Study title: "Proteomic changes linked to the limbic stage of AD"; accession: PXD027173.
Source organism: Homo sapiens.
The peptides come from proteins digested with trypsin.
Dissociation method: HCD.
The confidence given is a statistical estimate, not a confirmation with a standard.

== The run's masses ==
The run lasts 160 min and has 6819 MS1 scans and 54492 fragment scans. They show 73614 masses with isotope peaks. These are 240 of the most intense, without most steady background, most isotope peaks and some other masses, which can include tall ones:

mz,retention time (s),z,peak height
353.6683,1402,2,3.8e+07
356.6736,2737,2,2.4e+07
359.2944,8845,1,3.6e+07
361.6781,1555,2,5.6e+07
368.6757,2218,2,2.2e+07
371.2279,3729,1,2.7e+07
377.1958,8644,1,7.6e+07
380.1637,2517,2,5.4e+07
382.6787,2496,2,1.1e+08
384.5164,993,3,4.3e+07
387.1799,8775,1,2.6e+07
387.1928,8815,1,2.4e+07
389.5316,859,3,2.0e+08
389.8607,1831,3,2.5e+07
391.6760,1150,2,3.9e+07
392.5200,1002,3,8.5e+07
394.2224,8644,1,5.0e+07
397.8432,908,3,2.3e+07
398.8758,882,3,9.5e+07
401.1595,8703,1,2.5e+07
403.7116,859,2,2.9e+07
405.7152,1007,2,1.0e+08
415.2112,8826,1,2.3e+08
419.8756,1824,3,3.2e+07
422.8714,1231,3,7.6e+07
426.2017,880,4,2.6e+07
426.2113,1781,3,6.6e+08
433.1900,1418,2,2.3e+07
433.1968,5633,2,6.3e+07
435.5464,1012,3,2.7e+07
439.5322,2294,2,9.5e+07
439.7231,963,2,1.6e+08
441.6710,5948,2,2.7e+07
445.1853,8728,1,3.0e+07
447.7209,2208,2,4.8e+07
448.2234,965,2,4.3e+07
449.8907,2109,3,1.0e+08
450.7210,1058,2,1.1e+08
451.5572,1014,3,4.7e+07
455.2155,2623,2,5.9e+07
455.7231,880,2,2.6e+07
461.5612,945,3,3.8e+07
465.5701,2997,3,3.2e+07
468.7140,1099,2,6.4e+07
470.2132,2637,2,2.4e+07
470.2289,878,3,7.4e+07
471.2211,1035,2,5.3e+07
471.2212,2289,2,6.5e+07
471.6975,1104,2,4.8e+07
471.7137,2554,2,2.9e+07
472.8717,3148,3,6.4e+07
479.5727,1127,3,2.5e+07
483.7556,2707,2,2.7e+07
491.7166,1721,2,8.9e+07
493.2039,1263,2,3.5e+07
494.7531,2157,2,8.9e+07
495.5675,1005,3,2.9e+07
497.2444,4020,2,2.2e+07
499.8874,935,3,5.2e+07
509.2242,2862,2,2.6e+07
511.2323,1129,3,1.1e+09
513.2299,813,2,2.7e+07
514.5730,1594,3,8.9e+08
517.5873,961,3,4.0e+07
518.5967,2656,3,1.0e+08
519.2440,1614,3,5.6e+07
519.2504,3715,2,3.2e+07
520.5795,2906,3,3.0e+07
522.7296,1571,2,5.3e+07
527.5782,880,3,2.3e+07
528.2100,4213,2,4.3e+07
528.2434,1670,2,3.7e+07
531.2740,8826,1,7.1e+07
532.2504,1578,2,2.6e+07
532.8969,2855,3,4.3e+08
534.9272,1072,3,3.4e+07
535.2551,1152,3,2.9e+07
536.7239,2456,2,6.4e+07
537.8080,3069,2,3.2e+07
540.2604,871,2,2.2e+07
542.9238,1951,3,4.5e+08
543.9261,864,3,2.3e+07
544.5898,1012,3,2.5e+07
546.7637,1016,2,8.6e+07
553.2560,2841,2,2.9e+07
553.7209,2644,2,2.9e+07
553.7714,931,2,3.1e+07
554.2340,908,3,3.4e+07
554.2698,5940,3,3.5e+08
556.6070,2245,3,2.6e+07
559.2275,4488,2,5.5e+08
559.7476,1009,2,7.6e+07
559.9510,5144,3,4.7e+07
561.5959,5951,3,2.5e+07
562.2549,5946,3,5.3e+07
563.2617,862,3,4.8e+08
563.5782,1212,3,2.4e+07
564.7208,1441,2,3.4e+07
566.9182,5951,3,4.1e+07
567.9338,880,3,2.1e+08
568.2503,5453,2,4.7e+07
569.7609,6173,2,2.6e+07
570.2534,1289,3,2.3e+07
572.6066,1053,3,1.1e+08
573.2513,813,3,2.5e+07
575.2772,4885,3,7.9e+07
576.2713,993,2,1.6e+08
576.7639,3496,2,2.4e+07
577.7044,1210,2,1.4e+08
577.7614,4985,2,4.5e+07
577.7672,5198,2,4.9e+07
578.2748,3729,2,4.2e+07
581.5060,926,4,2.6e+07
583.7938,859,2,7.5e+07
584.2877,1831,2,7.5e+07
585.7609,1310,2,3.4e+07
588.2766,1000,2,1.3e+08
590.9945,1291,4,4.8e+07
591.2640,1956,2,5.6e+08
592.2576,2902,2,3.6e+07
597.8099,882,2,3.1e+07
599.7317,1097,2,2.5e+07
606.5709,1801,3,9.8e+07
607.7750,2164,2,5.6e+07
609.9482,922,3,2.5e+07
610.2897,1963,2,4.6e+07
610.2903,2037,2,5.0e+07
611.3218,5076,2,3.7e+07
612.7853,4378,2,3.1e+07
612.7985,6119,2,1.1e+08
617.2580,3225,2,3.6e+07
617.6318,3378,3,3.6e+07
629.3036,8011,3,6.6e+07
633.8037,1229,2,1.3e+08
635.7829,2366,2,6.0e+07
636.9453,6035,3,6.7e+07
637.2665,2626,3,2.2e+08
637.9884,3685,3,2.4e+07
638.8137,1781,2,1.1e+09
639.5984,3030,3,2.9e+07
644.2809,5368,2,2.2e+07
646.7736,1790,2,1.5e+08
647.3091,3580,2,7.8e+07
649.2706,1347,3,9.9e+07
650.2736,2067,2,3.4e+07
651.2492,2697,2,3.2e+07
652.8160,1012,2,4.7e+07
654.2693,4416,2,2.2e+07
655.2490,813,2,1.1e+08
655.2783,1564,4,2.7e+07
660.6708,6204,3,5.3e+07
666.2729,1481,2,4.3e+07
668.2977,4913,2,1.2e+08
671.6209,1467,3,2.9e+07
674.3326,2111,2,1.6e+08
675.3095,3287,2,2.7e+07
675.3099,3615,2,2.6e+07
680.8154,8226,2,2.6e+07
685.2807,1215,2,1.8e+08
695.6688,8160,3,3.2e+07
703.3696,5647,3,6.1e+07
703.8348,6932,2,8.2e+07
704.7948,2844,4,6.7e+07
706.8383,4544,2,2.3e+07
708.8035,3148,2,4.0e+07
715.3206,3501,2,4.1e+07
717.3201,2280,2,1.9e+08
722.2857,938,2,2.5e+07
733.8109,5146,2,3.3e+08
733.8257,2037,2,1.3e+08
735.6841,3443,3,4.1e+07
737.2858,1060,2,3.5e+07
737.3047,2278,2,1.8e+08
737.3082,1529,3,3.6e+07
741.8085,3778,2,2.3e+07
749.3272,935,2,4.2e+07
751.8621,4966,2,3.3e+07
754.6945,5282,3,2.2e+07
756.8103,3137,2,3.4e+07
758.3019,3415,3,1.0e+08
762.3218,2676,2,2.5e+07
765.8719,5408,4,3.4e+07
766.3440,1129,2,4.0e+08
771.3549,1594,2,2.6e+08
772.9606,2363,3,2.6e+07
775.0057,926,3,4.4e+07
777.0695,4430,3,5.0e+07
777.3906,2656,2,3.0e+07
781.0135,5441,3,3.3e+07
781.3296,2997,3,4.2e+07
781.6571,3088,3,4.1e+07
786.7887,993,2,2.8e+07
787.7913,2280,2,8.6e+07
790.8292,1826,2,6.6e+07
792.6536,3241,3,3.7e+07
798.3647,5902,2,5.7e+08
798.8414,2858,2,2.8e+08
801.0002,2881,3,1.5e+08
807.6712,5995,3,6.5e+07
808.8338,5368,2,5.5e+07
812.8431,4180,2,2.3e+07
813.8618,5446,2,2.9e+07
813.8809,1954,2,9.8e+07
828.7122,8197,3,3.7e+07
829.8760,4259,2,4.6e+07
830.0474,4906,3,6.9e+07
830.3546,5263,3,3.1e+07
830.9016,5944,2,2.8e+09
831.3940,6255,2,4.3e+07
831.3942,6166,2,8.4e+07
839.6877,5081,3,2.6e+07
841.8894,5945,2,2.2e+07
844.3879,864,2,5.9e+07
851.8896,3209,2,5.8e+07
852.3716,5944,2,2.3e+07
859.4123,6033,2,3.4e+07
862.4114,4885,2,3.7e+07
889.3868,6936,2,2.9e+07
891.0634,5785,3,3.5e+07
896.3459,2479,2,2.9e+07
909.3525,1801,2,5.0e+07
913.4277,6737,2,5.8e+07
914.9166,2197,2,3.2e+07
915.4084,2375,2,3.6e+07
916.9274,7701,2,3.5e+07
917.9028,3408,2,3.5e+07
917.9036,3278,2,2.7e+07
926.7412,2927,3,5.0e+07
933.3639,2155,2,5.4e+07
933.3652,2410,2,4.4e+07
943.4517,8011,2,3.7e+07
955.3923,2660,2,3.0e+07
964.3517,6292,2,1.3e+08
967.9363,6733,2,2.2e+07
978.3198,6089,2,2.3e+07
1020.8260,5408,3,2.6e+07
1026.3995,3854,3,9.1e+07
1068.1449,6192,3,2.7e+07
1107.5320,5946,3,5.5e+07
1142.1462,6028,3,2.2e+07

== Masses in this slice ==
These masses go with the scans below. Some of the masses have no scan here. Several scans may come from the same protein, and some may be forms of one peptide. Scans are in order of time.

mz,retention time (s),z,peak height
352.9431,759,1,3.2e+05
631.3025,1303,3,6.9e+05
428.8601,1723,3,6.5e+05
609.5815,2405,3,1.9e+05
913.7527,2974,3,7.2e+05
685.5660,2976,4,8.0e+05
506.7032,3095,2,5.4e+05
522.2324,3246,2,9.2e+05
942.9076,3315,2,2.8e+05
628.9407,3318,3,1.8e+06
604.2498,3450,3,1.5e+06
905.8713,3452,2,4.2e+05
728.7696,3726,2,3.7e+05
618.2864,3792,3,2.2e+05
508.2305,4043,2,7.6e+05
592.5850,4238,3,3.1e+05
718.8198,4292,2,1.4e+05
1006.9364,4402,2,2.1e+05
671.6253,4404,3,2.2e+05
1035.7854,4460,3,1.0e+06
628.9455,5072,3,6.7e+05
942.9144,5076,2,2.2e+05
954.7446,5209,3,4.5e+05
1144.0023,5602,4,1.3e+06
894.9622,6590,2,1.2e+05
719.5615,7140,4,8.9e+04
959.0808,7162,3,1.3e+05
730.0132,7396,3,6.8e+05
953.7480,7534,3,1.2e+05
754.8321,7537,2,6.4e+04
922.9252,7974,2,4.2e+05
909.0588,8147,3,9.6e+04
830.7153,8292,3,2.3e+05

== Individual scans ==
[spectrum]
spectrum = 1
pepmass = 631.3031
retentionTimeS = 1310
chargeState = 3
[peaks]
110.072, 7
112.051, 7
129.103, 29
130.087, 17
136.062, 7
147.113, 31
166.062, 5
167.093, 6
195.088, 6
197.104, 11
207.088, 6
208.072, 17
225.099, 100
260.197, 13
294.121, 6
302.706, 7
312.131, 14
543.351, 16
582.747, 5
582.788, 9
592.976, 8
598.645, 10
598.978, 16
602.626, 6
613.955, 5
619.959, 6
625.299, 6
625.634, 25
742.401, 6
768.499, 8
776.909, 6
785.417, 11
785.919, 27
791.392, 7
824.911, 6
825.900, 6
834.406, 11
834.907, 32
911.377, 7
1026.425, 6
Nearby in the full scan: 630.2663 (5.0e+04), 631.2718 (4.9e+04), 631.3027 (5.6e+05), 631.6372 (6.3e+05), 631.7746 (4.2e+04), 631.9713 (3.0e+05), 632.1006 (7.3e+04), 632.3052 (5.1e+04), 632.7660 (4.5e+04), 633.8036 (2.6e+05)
Annotated peaks:
imm(H)	110.072
y1-H2O	129.103
y1-NH3	130.087
y1	147.113
a2	197.104
b2-H2O	207.088
b2	225.099
y2	260.197
b3-H2O	294.121
b3	312.131
y5	543.351
precursor-H3PO4^3	598.645
precursor-H3PO4^3+i	598.978
precursor-H2O^3	625.299
precursor-NH3^3	625.634
y7	768.499
y15-H3PO4^2	785.417
y15-NH3^2	825.900
y15^2	834.406
b10-H3PO4	1026.425
Peptide matches: {"SHSSQSSQQS(+79.97)PKPSVIK": "70%", "SHSSQSS(+79.97)QQSPKPSVIK": "5%", "SHSSQS(+79.97)SQQSPKPSVIK": "5%"}
The doubt is over which residue is modified.

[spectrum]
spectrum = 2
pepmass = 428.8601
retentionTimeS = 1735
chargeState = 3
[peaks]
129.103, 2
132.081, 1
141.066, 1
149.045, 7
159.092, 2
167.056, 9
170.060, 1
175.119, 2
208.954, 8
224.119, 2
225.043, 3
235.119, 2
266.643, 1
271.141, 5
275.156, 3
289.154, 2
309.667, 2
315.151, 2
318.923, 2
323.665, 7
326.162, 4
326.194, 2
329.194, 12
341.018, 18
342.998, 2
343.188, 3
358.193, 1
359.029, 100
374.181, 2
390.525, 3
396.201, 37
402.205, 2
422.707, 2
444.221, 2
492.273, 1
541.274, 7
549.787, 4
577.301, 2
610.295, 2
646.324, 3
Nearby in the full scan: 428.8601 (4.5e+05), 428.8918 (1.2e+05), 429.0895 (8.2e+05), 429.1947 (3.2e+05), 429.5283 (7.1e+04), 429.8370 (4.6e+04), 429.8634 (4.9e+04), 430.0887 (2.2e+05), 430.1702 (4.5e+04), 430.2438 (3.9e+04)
Annotated peaks:
imm(W)	159.092
y1	175.119
y5^2	271.141
b4^2	289.154
b5-H3PO4^2	323.665
b2-NH3	326.162
y3	329.194
b2	343.188
y7-H3PO4^2	374.181
precursor-H3PO4^3	396.201
y8-H3PO4^2	422.707
y4	444.221
y5	541.274
b4	577.301
y6-H3PO4	610.295
b5-H3PO4	646.324
Peptide matches: {"WRPHS(+79.97)PDGPR": "99%"}

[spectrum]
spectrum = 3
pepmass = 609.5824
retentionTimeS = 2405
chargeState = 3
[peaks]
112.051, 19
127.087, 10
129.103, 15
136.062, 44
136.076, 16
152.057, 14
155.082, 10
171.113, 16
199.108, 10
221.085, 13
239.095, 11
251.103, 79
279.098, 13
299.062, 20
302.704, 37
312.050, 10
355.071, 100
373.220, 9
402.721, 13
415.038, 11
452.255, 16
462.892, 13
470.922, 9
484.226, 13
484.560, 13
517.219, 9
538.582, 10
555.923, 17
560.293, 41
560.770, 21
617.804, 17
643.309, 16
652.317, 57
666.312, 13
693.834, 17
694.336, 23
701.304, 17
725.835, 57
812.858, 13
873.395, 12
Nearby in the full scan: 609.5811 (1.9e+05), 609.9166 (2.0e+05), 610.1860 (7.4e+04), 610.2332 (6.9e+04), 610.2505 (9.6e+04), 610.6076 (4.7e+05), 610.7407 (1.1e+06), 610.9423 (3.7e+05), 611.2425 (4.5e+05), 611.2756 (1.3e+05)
Annotated peaks:
imm(Y)	136.076
a2	251.103
b2	279.098
y3	373.220
y7^2	402.721
y8^2	452.255
y10^2	560.293
y11^2	617.804
y12-H3PO4^2	652.317
y12^2	701.304
y13-H3PO4^2	725.835
Peptide matches: {"DYM(+15.99)S(+79.97)DSEVSSTRPTR": "99%"}

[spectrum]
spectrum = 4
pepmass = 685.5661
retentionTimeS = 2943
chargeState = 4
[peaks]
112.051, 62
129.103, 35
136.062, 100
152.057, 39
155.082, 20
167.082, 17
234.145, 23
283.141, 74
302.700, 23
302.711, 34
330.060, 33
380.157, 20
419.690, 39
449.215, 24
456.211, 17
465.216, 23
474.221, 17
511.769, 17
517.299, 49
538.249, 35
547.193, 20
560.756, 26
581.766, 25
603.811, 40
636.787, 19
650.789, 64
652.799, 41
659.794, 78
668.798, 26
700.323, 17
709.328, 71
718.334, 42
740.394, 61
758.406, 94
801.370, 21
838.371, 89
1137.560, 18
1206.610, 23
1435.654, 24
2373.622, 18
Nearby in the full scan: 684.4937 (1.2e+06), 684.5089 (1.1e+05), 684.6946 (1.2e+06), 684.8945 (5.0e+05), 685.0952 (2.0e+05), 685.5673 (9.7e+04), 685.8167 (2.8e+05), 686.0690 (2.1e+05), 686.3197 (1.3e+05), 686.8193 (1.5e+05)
Annotated peaks:
y1-H2O	129.103
int(GP)	155.082
y2	234.145
int(PGQ)	283.141
y8^2	419.690
b10-H2O^2	465.216
b10^2	474.221
y11-H3PO4^2	511.769
y5	517.299
b12^2	538.249
y11^2	560.756
b13^2	581.766
y13-H3PO4^2	603.811
y13^2	652.799
b15-H2O^2	659.794
b15^2	668.798
b16-H2O^2	709.328
b16^2	718.334
y8-H3PO4	740.394
b18-H2O^2	801.370
y8	838.371
y13-H3PO4	1206.610
b16	1435.654
Peptide matches: {"GSHVHSGPTSAGSSSVPSPGQPGS(+79.97)PSVSK": "90%"}

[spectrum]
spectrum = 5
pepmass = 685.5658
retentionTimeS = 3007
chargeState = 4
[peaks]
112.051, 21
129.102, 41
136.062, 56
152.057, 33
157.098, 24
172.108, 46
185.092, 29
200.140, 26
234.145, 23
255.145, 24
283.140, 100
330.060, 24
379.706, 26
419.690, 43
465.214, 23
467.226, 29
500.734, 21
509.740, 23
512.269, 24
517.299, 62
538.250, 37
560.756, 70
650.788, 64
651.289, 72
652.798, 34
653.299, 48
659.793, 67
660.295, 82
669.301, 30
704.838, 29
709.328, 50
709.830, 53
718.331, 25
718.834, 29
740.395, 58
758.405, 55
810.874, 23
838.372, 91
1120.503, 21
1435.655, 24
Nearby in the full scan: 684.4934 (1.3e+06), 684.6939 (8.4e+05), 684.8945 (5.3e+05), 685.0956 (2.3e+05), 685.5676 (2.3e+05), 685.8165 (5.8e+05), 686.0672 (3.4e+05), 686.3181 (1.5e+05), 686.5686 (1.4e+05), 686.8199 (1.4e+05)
The same precursor as scan 4. Recurring here: that scan's b16, b16^2, y2, y5, y8, y8^2, y11^2 and y13^2.
Annotated peaks:
y1-H2O	129.102
int(PS-CO)	157.098
int(PS)	185.092
y2	234.145
int(PGQ)	283.140
y8^2	419.690
b10-H2O^2	465.214
int(PSPGQ)	467.226
b11-H2O^2	500.734
b11^2	509.740
y5	517.299
b12^2	538.250
y11^2	560.756
y13^2	652.798
y13^2+i	653.299
b15-H2O^2	659.793
b15-H2O^2+i	660.295
b16-H2O^2	709.328
b16-H2O^2+i	709.830
b16^2	718.331
b16^2+i	718.834
y8-H3PO4	740.395
y8	838.372
y11	1120.503
b16	1435.655
Peptide matches: {"GSHVHSGPTSAGSSSVPSPGQPGS(+79.97)PSVSK": "90%"}

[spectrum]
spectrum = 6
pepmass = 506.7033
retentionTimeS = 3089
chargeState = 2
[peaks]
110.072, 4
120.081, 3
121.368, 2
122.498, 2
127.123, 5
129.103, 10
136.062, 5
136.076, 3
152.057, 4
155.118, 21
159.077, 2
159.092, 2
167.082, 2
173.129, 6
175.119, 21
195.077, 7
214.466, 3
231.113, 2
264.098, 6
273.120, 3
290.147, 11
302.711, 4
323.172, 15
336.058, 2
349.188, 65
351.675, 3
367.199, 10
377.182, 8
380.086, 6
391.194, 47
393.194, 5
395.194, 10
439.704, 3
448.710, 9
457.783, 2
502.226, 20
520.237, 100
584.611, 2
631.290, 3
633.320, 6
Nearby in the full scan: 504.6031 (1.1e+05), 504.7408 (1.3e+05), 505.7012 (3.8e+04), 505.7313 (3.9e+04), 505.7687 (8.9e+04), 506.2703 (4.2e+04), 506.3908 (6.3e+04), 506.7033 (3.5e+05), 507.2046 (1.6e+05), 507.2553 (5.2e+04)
Annotated peaks:
y1	175.119
b2-H2O	195.077
y2-NH3	273.120
y2	290.147
y6-H3PO4^2	351.675
b3	380.086
y3	391.194
b4-H3PO4	395.194
y4-H2O	502.226
y4	520.237
y5	633.320
Peptide matches: {"(-17.03)-QTS(+79.97)IETDR": "60%", "(-17.03)-QT(+79.97)SIETDR": "40%"}
The doubt is over which residue is modified.

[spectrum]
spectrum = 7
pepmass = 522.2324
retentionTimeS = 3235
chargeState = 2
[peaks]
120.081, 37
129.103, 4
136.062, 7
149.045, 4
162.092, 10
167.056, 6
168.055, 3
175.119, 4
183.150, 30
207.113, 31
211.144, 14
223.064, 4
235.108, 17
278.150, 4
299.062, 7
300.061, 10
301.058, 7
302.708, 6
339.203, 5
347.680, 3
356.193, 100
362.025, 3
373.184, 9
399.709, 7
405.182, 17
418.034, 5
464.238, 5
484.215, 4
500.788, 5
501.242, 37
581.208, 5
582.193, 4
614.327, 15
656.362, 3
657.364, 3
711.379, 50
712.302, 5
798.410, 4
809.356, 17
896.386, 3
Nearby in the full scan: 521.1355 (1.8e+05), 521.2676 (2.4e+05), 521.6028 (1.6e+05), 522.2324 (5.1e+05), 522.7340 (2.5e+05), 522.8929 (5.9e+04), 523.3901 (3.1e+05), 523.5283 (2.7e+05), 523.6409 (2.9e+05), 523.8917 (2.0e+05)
Annotated peaks:
imm(F)	120.081
y1	175.119
int(PI-CO)	183.150
a2	207.113
int(PI)	211.144
b2	235.108
int(PIQ)	339.203
y6-H3PO4^2	356.193
y3-H3PO4	373.184
y7-H3PO4^2	399.709
y6^2	405.182
y4-H3PO4	501.242
y4-H2O	581.208
y4-NH3	582.193
y5-H3PO4	614.327
y6-H3PO4	711.379
y5	712.302
y7-H3PO4	798.410
y6	809.356
y7	896.386
Peptide matches: {"FSPIQES(+79.97)R": "99%"}

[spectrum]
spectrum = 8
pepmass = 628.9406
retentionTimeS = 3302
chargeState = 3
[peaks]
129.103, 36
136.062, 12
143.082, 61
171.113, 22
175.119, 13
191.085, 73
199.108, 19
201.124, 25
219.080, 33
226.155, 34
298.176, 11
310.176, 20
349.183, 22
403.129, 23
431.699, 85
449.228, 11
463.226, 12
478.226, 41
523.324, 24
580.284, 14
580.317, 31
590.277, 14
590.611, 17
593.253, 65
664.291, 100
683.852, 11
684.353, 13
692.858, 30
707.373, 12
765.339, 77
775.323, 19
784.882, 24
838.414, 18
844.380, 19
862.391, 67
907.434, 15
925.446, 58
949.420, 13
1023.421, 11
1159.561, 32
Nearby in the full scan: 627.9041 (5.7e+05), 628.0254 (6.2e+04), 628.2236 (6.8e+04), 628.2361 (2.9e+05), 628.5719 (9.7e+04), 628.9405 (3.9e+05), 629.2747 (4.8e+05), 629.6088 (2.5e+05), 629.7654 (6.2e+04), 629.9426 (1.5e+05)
Annotated peaks:
int(PT-CO)	171.113
y1	175.119
a2	191.085
int(PT)	199.108
int(LS)	201.124
b2	219.080
int(PK)	226.155
int(PLS)	298.176
y3	349.183
b4-H3PO4	403.129
y8^2	431.699
b9-H3PO4^2	463.226
y4	478.226
int(PKPLS)	523.324
y11^2	580.284
y5	593.253
y6	664.291
y13-H2O^2	683.852
y13-H2O^2+i	684.353
y13^2	692.858
y7	765.339
y15-H3PO4^2	784.882
b8-H3PO4	838.414
y8-H2O	844.380
y8	862.391
b9-H3PO4	925.446
y9	949.420
b9	1023.421
y11	1159.561
Peptide matches: {"SMS(+79.97)DPKPLSPTADESSR": "98%"}

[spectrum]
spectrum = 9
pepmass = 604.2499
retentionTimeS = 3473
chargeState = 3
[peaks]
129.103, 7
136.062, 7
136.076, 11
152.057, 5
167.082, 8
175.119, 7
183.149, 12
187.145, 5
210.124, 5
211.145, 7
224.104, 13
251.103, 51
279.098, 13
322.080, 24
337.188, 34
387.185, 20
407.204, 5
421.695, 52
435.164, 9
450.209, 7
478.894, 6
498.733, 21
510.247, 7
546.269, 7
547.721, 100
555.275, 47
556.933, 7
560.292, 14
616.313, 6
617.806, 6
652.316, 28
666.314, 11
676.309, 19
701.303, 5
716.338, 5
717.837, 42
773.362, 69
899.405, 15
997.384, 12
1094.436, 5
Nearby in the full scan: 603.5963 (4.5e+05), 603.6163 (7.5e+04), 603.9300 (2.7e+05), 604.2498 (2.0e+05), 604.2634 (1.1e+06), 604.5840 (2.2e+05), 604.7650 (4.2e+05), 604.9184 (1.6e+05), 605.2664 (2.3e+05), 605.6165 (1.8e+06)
Against scan 3, this peptide measures about 16.00 Da lighter. The peaks in common include that scan's b2, y10^2, y11^2 and y12^2.
Annotated peaks:
imm(Y)	136.076
y1	175.119
a2	251.103
b2	279.098
y10^2	560.292
y11^2	617.806
y12-H3PO4^2	652.316
y12^2	701.303
y13-H3PO4^2	717.837
Peptide matches: {"DYMS(+79.97)DSEVSSTRPTR": "90%"}

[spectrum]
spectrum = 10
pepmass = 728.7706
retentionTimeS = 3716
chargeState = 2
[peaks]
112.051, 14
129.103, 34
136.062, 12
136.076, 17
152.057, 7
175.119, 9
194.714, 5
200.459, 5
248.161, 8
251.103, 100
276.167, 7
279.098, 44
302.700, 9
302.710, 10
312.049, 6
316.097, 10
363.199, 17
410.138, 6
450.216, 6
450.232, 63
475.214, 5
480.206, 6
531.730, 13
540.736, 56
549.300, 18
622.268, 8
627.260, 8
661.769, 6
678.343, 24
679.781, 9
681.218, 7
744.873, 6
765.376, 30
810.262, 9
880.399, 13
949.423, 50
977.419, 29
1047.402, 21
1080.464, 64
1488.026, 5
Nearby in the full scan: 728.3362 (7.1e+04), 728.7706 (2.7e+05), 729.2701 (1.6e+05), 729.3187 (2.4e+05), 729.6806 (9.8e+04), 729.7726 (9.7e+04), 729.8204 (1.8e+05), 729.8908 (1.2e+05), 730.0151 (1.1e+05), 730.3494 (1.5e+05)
Annotated peaks:
imm(Y)	136.076
y1	175.119
a2	251.103
y2	276.167
b2	279.098
y3	363.199
b3	410.138
y4	450.232
y9-H3PO4^2	475.214
y10-H3PO4^2	540.736
y5	549.300
y11-H3PO4^2	622.268
y6	678.343
precursor-H3PO4^2	679.781
b6-H3PO4	681.218
y7	765.376
b7-H3PO4	810.262
y8	880.399
y9-H3PO4	949.423
y9	1047.402
y10-H3PO4	1080.464
Peptide matches: {"DYMS(+79.97)DSEVSSTR": "99%"}

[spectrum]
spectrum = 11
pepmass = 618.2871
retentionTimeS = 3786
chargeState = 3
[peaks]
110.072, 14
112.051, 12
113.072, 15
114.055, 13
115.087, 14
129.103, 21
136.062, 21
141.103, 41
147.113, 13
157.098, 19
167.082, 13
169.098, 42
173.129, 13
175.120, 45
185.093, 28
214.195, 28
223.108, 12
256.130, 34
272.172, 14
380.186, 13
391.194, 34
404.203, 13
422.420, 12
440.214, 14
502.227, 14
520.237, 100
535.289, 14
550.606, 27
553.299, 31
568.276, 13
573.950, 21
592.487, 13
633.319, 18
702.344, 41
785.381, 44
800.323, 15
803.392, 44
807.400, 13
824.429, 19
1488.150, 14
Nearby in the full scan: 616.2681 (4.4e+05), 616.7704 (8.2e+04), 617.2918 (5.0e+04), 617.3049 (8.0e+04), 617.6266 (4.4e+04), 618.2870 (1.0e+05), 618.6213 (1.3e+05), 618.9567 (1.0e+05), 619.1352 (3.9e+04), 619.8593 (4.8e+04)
Annotated peaks:
a2	141.103
int(PS-CO)	157.098
int(PS-H2O)	167.082
b2	169.098
y1	175.120
int(PS)	185.093
b3	256.130
y3	391.194
b8-NH3^2	404.203
b5	440.214
y4-H2O	502.227
y4	520.237
b6-H2O	535.289
b6	553.299
y5	633.319
y6-H3PO4	702.344
y6	800.323
y7-H3PO4	803.392
b8-NH3	807.400
b8	824.429
Peptide matches: {"APSPSIN(+0.98)RQTS(+79.97)IETDR": "80%", "APSPSINRQ(+0.98)TS(+79.97)IETDR": "5%"}

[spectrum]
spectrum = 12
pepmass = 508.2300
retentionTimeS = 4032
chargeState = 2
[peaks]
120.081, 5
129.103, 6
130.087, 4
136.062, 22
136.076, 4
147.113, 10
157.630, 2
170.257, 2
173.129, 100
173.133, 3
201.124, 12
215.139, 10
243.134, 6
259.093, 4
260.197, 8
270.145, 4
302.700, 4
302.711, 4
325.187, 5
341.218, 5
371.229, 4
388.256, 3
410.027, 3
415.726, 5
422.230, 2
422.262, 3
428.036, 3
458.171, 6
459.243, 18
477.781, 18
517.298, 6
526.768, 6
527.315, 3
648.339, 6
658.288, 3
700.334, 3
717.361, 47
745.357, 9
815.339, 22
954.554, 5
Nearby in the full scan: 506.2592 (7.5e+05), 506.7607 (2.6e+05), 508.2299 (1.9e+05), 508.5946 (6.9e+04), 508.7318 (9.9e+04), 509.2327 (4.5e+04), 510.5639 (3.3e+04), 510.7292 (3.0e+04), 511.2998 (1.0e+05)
Annotated peaks:
y1-H2O	129.103
y1-NH3	130.087
y1	147.113
a2	173.129
b2	201.124
y2	260.197
b3-H3PO4	270.145
y3-NH3	371.229
y3	388.256
y7-H3PO4^2	415.726
precursor-H3PO4^2	459.243
y4	517.298
y5	648.339
b6-H3PO4	658.288
y6-H3PO4	717.361
y6	815.339
Peptide matches: {"SIS(+79.97)MEQLK": "99%"}

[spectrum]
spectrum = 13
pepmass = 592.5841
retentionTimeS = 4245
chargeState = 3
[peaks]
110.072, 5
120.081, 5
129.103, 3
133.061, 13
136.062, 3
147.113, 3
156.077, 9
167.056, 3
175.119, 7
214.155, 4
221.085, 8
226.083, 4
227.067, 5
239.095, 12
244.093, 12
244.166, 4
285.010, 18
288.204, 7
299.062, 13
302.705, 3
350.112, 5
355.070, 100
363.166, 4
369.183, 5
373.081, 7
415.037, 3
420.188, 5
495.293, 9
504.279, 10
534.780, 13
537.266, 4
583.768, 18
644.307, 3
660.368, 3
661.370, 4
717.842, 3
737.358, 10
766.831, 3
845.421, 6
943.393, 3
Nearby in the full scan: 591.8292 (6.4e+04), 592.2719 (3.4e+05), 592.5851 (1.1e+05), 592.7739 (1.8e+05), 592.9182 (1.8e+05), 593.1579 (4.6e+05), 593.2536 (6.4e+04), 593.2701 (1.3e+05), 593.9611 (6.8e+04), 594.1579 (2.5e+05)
Annotated peaks:
imm(H)	110.072
imm(F)	120.081
y1	156.077
b2-H2O	226.083
b2-NH3	227.067
b2	244.093
a3	363.166
y6^2	369.183
y12-H3PO4^2	644.307
y13-H3PO4^2	717.842
y6	737.358
y13^2	766.831
Peptide matches: {"DQFGSSHS(+79.97)LPEVQQH": "40%", "DQFGSS(+79.97)HSLPEVQQH": "20%", "DQFGS(+79.97)SHSLPEVQQH": "20%"}
The doubt is over which residue is modified.

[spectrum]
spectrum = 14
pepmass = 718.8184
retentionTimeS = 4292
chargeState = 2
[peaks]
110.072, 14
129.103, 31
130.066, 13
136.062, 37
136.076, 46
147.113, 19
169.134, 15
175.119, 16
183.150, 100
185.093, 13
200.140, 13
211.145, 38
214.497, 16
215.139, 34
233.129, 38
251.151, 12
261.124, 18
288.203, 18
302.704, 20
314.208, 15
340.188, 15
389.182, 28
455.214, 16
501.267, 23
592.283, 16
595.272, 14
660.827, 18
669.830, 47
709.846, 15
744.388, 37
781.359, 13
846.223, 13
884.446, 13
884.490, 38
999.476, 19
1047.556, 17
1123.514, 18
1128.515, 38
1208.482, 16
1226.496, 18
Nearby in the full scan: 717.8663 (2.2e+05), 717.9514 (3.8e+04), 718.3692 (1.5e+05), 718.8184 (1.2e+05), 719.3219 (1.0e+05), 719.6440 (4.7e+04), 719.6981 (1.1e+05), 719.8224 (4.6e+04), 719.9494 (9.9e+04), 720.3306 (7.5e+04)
Annotated peaks:
y1	175.119
a2	183.150
b2	211.145
y2	288.203
b3	340.188
b4	455.214
b6-H3PO4	595.272
precursor-H3PO4^2	669.830
y6	744.388
y8-H3PO4	884.446
y9-H3PO4	999.476
y10-H3PO4	1128.515
y10-H2O	1208.482
y10	1226.496
Peptide matches: {"PIEDAS(+79.97)PTEELR": "99%"}

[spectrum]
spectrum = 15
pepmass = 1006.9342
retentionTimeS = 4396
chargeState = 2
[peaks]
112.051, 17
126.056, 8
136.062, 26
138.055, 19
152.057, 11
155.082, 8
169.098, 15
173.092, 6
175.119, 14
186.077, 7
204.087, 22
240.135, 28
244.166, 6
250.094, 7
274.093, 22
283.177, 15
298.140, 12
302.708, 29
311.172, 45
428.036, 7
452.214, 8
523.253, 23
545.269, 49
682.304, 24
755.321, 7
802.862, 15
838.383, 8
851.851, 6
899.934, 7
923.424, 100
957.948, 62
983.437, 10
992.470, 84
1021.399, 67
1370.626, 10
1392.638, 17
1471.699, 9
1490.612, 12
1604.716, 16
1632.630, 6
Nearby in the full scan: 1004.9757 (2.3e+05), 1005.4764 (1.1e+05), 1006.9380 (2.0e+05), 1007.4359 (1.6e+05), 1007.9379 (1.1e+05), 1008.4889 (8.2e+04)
Annotated peaks:
b2	169.098
y1	175.119
b3	240.135
a4	283.177
b4	311.172
int(PAAPD)	452.214
b6	523.253
y5	545.269
y16-H3PO4^2	802.862
y17-H3PO4^2	838.383
y16^2	851.851
y9-H3PO4	923.424
precursor-H3PO4^2	957.948
b11	992.470
y9	1021.399
b15-H3PO4	1370.626
y14-H3PO4	1392.638
y14	1490.612
y16-H3PO4	1604.716
Peptide matches: {"APAAPDPASVDPPS(+79.97)DPSADR": "90%"}

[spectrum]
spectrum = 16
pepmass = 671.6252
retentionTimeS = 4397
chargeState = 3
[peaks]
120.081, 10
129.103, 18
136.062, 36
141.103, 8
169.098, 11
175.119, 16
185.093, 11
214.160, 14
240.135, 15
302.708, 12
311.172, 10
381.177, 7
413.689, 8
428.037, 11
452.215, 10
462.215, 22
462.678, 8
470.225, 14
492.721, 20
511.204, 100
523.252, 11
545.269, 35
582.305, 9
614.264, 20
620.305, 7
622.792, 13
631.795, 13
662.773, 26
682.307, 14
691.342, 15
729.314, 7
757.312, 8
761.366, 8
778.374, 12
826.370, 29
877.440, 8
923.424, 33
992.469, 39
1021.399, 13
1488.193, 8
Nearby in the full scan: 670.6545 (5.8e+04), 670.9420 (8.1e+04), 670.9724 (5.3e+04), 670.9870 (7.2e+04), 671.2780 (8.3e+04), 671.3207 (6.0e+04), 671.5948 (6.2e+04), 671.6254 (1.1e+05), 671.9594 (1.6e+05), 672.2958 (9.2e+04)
Same neutral mass as scan 15, in a different charge state and at about the same time. Shared peaks include that scan's b2, b3, b4, b6, b11, y1, y5 and y9.
Annotated peaks:
a2	141.103
b2	169.098
y1	175.119
int(PS)	185.093
b3	240.135
b4	311.172
int(APDP)	381.177
y8-H3PO4^2	413.689
int(PAAPD)	452.215
y9-H3PO4^2	462.215
y8^2	462.678
int(PASVD)	470.225
y9^2	511.204
b6	523.252
y5	545.269
b7	620.305
b8	691.342
y7-H3PO4	729.314
b9	778.374
y8-H3PO4	826.370
b10	877.440
y9-H3PO4	923.424
b11	992.469
y9	1021.399
Peptide matches: {"APAAPDPASVDPPS(+79.97)DPSADR": "98%"}

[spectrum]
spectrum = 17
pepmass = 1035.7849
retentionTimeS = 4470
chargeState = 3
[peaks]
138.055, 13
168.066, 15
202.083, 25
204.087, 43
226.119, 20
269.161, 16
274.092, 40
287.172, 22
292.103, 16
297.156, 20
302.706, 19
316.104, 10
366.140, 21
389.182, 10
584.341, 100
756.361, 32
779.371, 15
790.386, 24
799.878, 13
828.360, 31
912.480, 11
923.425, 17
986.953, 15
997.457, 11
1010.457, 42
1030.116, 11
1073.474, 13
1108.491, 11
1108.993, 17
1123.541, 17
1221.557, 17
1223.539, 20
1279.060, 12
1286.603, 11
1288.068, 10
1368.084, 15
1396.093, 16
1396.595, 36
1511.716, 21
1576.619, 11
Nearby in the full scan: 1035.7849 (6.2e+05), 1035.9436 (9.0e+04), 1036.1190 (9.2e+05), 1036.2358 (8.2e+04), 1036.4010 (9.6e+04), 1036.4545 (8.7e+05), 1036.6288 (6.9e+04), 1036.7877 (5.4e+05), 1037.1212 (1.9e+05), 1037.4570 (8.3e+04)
Annotated peaks:
b3	202.083
int(PQ)	226.119
b4-H2O	297.156
int(PQY)	389.182
y5	584.341
y13^2	756.361
y14^2	799.878
y9-H3PO4	912.480
y8	923.425
y9	1010.457
precursor-NH3^3	1030.116
y20^2	1108.491
y20^2+i	1108.993
y10	1123.541
y22^2	1223.539
y23-NH3^2	1279.060
y11	1286.603
y25^2	1396.093
y25^2+i	1396.595
y13	1511.716
b16-H2O	1576.619
Peptide matches: {"GGSLGC(+57.02)QTEADSDTQSPQYLSATS(+79.97)PPKDK": "80%", "GGSLGC(+57.02)QTEADSDTQSPQYLSAT(+79.97)SPPKDK": "5%"}
The doubt is over which residue is modified.

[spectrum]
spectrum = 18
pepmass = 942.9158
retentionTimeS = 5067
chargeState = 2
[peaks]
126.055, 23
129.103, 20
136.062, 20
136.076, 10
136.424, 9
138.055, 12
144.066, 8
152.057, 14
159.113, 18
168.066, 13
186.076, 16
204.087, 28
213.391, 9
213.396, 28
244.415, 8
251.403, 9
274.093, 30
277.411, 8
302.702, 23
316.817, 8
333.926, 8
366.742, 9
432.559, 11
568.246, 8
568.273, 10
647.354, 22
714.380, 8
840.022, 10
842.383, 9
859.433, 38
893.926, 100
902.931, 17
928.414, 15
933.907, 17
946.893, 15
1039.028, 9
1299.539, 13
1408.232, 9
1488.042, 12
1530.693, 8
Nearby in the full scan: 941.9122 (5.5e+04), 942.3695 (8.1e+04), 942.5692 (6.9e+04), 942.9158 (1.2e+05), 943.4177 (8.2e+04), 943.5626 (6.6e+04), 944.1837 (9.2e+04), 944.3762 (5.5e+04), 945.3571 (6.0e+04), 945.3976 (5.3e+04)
Annotated peaks:
y1-H2O	129.103
b5-H2O	568.273
y6	647.354
b7-NH3	842.383
y8	859.433
precursor-H3PO4^2	893.926
b8-H3PO4	928.414
precursor-H2O^2	933.907
y11	1299.539
y14-H3PO4	1530.693
Peptide matches: {"KQEAESWS(+79.97)PDAC(+57.02)LGVK": "85%", "KQEAES(+79.97)WSPDAC(+57.02)LGVK": "5%"}
The doubt is over which residue is modified.

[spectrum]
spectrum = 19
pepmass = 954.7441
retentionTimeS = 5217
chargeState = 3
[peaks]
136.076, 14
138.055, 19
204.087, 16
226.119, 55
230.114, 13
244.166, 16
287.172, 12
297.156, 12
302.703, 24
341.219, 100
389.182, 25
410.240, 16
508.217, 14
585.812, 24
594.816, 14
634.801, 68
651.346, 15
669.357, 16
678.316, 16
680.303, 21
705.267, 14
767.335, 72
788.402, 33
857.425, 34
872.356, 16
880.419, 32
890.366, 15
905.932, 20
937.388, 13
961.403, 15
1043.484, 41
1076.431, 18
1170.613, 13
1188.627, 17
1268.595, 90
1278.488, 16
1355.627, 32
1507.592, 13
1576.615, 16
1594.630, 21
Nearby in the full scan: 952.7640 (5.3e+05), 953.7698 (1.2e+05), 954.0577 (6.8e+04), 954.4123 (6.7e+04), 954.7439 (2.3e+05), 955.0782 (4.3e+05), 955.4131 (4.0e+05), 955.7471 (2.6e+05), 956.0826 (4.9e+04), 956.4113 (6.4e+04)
Annotated peaks:
imm(Y)	136.076
int(PQ)	226.119
int(QT)	230.114
y2	244.166
b4-H2O	297.156
y3	341.219
int(PQY)	389.182
y4-H3PO4	410.240
y4	508.217
y11-H3PO4^2	585.812
y11^2	634.801
y7-H3PO4	669.357
y12^2	678.316
y6	680.303
y7	767.335
b9-H2O	872.356
y8	880.419
b9	890.366
b10	961.403
y9	1043.484
b11	1076.431
y11-H3PO4	1170.613
y11	1268.595
b13	1278.488
y12	1355.627
b15	1507.592
b16-H2O	1576.615
b16	1594.630
Peptide matches: {"GGSLGC(+57.02)QTEADSDTQSPQYLSATS(+79.97)PPK": "99%"}

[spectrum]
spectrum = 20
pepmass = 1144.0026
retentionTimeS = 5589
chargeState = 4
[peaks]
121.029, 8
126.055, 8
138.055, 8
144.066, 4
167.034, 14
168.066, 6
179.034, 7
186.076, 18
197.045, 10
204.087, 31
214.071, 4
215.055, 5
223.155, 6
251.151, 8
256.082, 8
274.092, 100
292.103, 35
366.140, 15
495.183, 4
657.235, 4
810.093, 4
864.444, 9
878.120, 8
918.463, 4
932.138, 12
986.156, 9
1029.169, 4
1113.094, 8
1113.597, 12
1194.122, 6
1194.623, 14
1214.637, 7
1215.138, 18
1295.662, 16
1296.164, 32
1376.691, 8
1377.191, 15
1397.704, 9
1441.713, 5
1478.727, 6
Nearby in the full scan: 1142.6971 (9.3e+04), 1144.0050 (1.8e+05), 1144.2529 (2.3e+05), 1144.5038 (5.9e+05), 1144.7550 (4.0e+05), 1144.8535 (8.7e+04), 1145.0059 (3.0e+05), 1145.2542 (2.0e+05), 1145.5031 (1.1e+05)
Annotated peaks: nothing assigned
Peptide matches: no confident match

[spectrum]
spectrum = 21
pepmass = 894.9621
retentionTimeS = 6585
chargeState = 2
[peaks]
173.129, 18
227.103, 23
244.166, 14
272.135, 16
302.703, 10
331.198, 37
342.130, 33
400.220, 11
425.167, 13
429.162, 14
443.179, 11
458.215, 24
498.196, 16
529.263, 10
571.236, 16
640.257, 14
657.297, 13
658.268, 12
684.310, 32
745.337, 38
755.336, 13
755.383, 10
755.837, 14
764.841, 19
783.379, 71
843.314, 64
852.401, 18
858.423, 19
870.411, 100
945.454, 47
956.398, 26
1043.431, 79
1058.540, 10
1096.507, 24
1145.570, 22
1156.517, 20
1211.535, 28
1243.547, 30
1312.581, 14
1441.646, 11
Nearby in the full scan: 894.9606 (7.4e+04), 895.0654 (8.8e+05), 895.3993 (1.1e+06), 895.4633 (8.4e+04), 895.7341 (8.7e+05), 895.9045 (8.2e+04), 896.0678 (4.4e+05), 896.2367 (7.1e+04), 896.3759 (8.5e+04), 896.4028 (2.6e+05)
Annotated peaks:
y2	244.166
Peptide matches: {"STTPPPPPPRPPS(+79.97)RPK": "20%", "LSSGGSITS(+79.97)PPLSPALPK": "15%", "LSSGGSIT(+79.97)SPPLSPALPK": "5%"}

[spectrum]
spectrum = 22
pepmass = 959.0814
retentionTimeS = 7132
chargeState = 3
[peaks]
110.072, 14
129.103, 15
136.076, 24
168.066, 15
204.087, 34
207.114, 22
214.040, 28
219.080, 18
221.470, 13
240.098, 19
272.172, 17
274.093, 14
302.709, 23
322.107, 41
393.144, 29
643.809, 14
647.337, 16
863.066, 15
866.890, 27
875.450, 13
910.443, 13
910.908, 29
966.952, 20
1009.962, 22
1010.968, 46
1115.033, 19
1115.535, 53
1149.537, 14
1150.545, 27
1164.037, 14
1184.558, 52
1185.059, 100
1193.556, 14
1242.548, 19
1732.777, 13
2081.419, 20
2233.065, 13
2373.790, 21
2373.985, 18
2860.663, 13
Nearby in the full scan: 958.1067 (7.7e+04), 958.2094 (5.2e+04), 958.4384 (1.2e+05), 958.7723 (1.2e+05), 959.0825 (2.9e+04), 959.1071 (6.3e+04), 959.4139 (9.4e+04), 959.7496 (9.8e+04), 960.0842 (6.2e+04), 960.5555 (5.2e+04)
Annotated peaks:
imm(H)	110.072
imm(Y)	136.076
y2	272.172
b3	322.107
b4	393.144
y5	647.337
y7	875.450
y18^2	1009.962
y20^2	1115.033
y21-H3PO4^2	1149.537
Peptide matches: {"SSM(+15.99)ASS(+79.97)PISSISADSFYADIDHHTPR": "85%"}

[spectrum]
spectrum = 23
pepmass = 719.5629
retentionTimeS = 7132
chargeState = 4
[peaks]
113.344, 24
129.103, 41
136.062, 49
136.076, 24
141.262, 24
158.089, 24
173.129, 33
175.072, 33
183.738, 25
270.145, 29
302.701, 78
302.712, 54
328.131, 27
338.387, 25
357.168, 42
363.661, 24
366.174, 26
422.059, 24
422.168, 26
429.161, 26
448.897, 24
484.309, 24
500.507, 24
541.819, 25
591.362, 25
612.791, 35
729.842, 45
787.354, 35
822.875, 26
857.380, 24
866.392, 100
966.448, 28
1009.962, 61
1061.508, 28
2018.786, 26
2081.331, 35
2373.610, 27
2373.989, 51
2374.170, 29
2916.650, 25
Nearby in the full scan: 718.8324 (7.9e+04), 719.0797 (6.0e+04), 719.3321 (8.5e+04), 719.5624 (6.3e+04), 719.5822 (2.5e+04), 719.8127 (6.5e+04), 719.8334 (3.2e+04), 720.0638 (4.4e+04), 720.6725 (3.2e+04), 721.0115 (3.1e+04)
Annotated peaks:
imm(Y)	136.076
b2	175.072
y10^2	612.791
y12^2	729.842
y13^2	787.354
y14^2	822.875
y15-H2O^2	857.380
y15^2	866.392
y17^2	966.448
y18^2	1009.962
y9	1061.508
Peptide matches: {"SSM(+15.99)ASS(+79.97)PISSISADSFYADIDHHTPR": "60%", "SSM(+15.99)AS(+79.97)SPISSISADSFYADIDHHTPR": "25%"}
The doubt is over which residue is modified.

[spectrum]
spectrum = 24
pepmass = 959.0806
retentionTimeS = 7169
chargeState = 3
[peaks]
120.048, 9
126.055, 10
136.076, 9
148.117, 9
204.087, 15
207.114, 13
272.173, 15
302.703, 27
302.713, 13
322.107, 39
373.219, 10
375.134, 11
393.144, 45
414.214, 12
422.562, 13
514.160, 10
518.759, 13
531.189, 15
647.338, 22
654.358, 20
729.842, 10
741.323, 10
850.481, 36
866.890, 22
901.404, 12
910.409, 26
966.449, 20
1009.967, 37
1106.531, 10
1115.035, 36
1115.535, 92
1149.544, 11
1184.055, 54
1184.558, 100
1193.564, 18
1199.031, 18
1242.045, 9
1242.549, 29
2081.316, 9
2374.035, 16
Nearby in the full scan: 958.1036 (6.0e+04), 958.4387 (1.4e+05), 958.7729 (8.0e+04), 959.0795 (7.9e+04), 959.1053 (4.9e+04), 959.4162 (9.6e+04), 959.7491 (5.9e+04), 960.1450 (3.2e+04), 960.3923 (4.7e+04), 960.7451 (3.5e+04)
Same precursor as scan 22. The peaks in common include scan 22's b3, b4, y2, y5, y18^2 and y20^2.
Annotated peaks:
imm(Y)	136.076
y2	272.173
b3	322.107
y3	373.219
b4-H2O	375.134
b4	393.144
y5	647.338
y12^2	729.842
y17^2	966.449
y18^2	1009.967
y20^2	1115.035
y20^2+i	1115.535
y21-H3PO4^2	1149.544
y22^2	1242.045
Peptide matches: {"SSM(+15.99)ASS(+79.97)PISSISADSFYADIDHHTPR": "90%"}

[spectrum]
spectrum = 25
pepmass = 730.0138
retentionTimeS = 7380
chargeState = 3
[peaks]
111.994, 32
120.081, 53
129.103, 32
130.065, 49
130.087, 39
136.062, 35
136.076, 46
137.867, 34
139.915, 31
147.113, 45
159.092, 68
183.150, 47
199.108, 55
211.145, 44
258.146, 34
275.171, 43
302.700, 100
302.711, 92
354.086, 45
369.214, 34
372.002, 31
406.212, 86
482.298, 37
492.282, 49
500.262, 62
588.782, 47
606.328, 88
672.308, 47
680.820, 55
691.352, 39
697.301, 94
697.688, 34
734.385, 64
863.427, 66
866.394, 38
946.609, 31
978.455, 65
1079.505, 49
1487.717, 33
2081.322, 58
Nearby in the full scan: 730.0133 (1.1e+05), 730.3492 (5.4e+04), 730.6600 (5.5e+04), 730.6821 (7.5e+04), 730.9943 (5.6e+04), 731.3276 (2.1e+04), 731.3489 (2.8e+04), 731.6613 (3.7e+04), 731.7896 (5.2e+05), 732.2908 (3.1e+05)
Annotated peaks:
y1-H2O	129.103
y1-NH3	130.087
imm(Y)	136.076
y1	147.113
a2	183.150
b2	211.145
y2-NH3	258.146
y2	275.171
int(PTAV)	369.214
y3	406.212
b5	482.298
y10^2	588.782
y5	606.328
y6	734.385
y7	863.427
y8	978.455
y9	1079.505
Peptide matches: {"LPTAVSLYS(+79.97)PTDEQSIMQK": "65%", "LPTAVS(+79.97)LYSPTDEQSIMQK": "20%", "LPTAVSLY(+79.97)SPTDEQSIMQK": "10%"}
The doubt is over which residue is modified.

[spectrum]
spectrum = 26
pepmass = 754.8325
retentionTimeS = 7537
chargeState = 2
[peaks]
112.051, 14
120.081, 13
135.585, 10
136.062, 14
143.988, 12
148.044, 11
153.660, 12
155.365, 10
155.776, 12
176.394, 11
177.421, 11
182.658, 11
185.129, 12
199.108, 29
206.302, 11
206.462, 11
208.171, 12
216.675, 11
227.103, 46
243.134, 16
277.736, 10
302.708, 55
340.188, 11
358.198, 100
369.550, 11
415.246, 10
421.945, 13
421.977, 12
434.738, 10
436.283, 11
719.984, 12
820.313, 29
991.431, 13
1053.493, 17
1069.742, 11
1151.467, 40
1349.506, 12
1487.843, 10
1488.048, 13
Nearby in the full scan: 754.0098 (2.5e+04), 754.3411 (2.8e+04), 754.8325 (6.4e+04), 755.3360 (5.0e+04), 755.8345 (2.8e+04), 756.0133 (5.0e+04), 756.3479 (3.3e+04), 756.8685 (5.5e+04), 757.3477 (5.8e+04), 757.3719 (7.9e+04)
Annotated peaks:
y2-H2O	243.134
y3-H2O	340.188
y3	358.198
b7	820.313
b10-H3PO4	1053.493
b10	1151.467
Peptide matches: {"VPS(+79.97)PTEEPYAPEL": "50%", "VPSPT(+79.97)EEPYAPEL": "10%"}
The doubt is over which residue is modified.

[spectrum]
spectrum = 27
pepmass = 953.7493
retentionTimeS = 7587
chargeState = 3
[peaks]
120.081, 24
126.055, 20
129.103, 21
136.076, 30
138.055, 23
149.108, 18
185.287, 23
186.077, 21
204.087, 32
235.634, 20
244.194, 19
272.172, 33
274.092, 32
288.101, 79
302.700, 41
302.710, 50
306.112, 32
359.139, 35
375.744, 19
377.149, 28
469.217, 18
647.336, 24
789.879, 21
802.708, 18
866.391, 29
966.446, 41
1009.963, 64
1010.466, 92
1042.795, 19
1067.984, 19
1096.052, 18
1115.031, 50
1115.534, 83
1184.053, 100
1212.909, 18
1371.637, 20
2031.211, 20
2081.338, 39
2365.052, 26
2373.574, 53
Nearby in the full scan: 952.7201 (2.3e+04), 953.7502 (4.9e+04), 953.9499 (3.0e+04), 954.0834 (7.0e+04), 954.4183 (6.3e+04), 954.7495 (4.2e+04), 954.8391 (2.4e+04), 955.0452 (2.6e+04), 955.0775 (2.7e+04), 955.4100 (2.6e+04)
Compared with scan 24, this peptide measures about 15.99 Da lighter. Recurring here: scan 24's y2, y5, y17^2, y18^2 and y20^2. Moved by the same mass: scan 24's b3 to 306.112, b4 to 377.149.
Annotated peaks:
imm(F)	120.081
imm(Y)	136.076
y2	272.172
b3-H2O	288.101
b3	306.112
b4-H2O	359.139
b4	377.149
y5	647.336
y15^2	866.391
y17^2	966.446
y18^2	1009.963
y18^2+i	1010.466
y20^2	1115.031
y20^2+i	1115.534
y11	1371.637
Peptide matches: {"SSMASS(+79.97)PISSISADSFYADIDHHTPR": "80%", "SSMAS(+79.97)SPISSISADSFYADIDHHTPR": "5%"}
The doubt is over which residue is modified.

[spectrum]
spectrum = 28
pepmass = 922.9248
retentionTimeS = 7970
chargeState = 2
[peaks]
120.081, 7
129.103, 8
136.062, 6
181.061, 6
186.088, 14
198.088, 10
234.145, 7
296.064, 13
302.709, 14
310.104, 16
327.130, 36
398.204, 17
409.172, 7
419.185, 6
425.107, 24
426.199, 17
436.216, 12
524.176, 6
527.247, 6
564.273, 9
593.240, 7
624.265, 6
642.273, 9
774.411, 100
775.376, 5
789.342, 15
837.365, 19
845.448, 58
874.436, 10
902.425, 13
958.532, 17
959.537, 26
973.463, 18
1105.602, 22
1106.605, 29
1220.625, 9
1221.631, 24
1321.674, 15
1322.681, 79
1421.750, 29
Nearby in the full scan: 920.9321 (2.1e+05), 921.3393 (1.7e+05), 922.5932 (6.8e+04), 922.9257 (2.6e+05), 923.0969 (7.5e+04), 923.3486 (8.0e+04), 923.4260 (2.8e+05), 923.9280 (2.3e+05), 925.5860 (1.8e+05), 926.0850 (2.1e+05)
Annotated peaks:
imm(F)	120.081
b2-H3PO4	198.088
b2	296.064
b3-H3PO4	327.130
y4-NH3	419.185
b3	425.107
b4-H3PO4	426.199
y4	436.216
b4	524.176
b5-H3PO4	527.247
y5	564.273
b6-H3PO4	642.273
y7	774.411
b7-H3PO4	789.342
y8	845.448
b8-H3PO4	902.425
y9	958.532
b9-H3PO4	973.463
y10	1105.602
y10+i	1106.605
y11	1220.625
y12	1321.674
Peptide matches: {"S(+79.97)QEVTDFLAPLQSSSR": "99%"}

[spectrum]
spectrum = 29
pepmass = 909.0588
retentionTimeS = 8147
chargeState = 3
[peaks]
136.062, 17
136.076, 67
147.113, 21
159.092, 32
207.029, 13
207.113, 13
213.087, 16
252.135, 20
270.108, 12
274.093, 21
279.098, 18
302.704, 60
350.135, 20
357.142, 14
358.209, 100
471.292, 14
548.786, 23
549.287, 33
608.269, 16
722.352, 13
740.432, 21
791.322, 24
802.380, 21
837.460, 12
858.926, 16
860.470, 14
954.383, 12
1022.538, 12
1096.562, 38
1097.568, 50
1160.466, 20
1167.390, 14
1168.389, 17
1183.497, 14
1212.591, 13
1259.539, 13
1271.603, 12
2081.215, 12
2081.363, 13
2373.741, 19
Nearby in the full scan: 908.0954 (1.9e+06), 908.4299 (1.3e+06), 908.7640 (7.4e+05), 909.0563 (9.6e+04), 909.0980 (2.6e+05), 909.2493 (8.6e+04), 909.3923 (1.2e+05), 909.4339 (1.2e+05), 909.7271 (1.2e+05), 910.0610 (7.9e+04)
Annotated peaks:
imm(Y)	136.076
y1	147.113
int(PDG)	270.108
int(YAD)	350.135
int(PDGS)	357.142
y4	358.209
y5	471.292
y12^2	548.786
y8	740.432
b8-H3PO4	791.322
b9-H3PO4	954.383
y12	1096.562
y12+i	1097.568
b10	1167.390
b10+i	1168.389
Peptide matches: {"DSYS(+79.97)GDALYDLYADPDGSPATLPGGK": "45%", "DS(+79.97)YSGDALYDLYADPDGSPATLPGGK": "40%"}
The doubt is over which residue is modified.

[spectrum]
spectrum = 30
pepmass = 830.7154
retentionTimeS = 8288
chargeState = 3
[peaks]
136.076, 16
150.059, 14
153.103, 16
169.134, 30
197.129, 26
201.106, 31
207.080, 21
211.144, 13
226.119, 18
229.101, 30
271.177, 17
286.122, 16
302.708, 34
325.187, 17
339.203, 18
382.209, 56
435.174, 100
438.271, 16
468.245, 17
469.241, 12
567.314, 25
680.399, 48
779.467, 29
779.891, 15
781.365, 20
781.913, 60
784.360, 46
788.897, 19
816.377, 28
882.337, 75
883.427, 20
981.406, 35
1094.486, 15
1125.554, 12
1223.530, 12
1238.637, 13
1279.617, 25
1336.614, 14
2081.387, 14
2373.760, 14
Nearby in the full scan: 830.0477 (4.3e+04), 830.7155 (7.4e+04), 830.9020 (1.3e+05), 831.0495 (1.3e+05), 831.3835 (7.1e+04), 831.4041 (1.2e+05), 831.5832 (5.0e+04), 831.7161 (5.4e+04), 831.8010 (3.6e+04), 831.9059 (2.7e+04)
Annotated peaks:
y1	150.059
y2	207.080
b2	211.144
y4	435.174
y8	816.377
b12-H3PO4	1279.617
Peptide matches: {"IPIVAQNSEEES(+79.97)PLSPVGQPMGM": "45%", "IPIVAQNSEEESPLS(+79.97)PVGQPMGM": "40%", "IPIVAQNS(+79.97)EEESPLSPVGQPMGM": "5%"}
The doubt is over which residue is modified.

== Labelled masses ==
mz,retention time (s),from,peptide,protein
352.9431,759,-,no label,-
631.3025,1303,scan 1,SHSSQSSQQS(+79.97)PKPSVIK (site uncertain),PCLO
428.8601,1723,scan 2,WRPHS(+79.97)PDGPR,GIGYF2
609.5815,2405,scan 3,DYM(+15.99)S(+79.97)DSEVSSTRPTR,PCLO
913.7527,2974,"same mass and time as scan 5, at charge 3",GSHVHSGPTSAGSSSVPSPGQPGS(+79.97)PSVSK,PCLO
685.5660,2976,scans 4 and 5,GSHVHSGPTSAGSSSVPSPGQPGS(+79.97)PSVSK,PCLO
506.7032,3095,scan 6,(-17.03)-QTS(+79.97)IETDR (site uncertain),RABGEF1
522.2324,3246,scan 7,FSPIQES(+79.97)R,PCLO
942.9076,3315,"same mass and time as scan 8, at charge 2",SMS(+79.97)DPKPLSPTADESSR,PCLO
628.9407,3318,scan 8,SMS(+79.97)DPKPLSPTADESSR,PCLO
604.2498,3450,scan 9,DYMS(+79.97)DSEVSSTRPTR,PCLO
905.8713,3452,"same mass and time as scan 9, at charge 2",DYMS(+79.97)DSEVSSTRPTR,PCLO
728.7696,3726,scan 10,DYMS(+79.97)DSEVSSTR,PCLO
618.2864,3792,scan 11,APSPSIN(+0.98)RQTS(+79.97)IETDR (uncertain),RABGEF1
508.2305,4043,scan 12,SIS(+79.97)MEQLK,PCLO
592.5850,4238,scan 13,DQFGSSHS(+79.97)LPEVQQH (only a guess),"PCLO, if the peptide is right"
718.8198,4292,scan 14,PIEDAS(+79.97)PTEELR,PCLO (or a close relative)
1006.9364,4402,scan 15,APAAPDPASVDPPS(+79.97)DPSADR,AMER2
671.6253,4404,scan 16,APAAPDPASVDPPS(+79.97)DPSADR,AMER2
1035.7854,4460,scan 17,GGSLGC(+57.02)QTEADSDTQSPQYLSATS(+79.97)PPKDK (site uncertain),PCLO
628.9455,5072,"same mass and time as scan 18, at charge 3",KQEAESWS(+79.97)PDAC(+57.02)LGVK (site uncertain),RABGEF1
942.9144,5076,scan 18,KQEAESWS(+79.97)PDAC(+57.02)LGVK (site uncertain),RABGEF1
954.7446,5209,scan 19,GGSLGC(+57.02)QTEADSDTQSPQYLSATS(+79.97)PPK,PCLO
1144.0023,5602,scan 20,no label,-
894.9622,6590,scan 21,STTPPPPPPRPPS(+79.97)RPK (only a guess),"SGIP1, if the peptide is right"
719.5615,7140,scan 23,SSM(+15.99)ASS(+79.97)PISSISADSFYADIDHHTPR (site uncertain),PCLO
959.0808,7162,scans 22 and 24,SSM(+15.99)ASS(+79.97)PISSISADSFYADIDHHTPR,PCLO
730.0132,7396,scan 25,LPTAVSLYS(+79.97)PTDEQSIMQK (site uncertain),PCLO
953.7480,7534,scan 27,SSMASS(+79.97)PISSISADSFYADIDHHTPR (site uncertain),PCLO
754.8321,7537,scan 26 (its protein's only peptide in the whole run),VPS(+79.97)PTEEPYAPEL (only a guess),"MFSD5, if the peptide is right (rests on one peptide)"
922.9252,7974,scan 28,S(+79.97)QEVTDFLAPLQSSSR,PCLO
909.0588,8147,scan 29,DSYS(+79.97)GDALYDLYADPDGSPATLPGGK (site uncertain),AMER2
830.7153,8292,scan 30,IPIVAQNSEEES(+79.97)PLSPVGQPMGM (site uncertain),PCLO

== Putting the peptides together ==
- Scans 1, 3, 4, 5, 7, 8, 9, 10, 12, 14, 17, 19, 22, 23, 24, 25, 27, 28 and 30: 14 peptides of Protein piccolo (PCLO, Q9Y6V0). These scans cover residues 1832-1843, 1886-1904, 3562-3590, 3678-3694, 3832-3846, 4019-4044, 4088-4103, 4203-4210, 4351-4373, 4647-4675, 4776-4783 and 4837-4853 of its 5142 residues. 1 of the peptides could also come from a close relative. Scan 13 may belong here too.
- Scans 6, 11 and 18: 3 peptides of Rab5 GDP/GTP exchange factor (RABGEF1, Q9UJ41). These scans cover residues 122-137 and 393-408 of its 491 residues.
- Scans 15, 16 and 29: 2 peptides of APC membrane recruitment protein 2 (AMER2, Q8N7J2). These scans cover residues 342-361 and 548-573 of its 671 residues.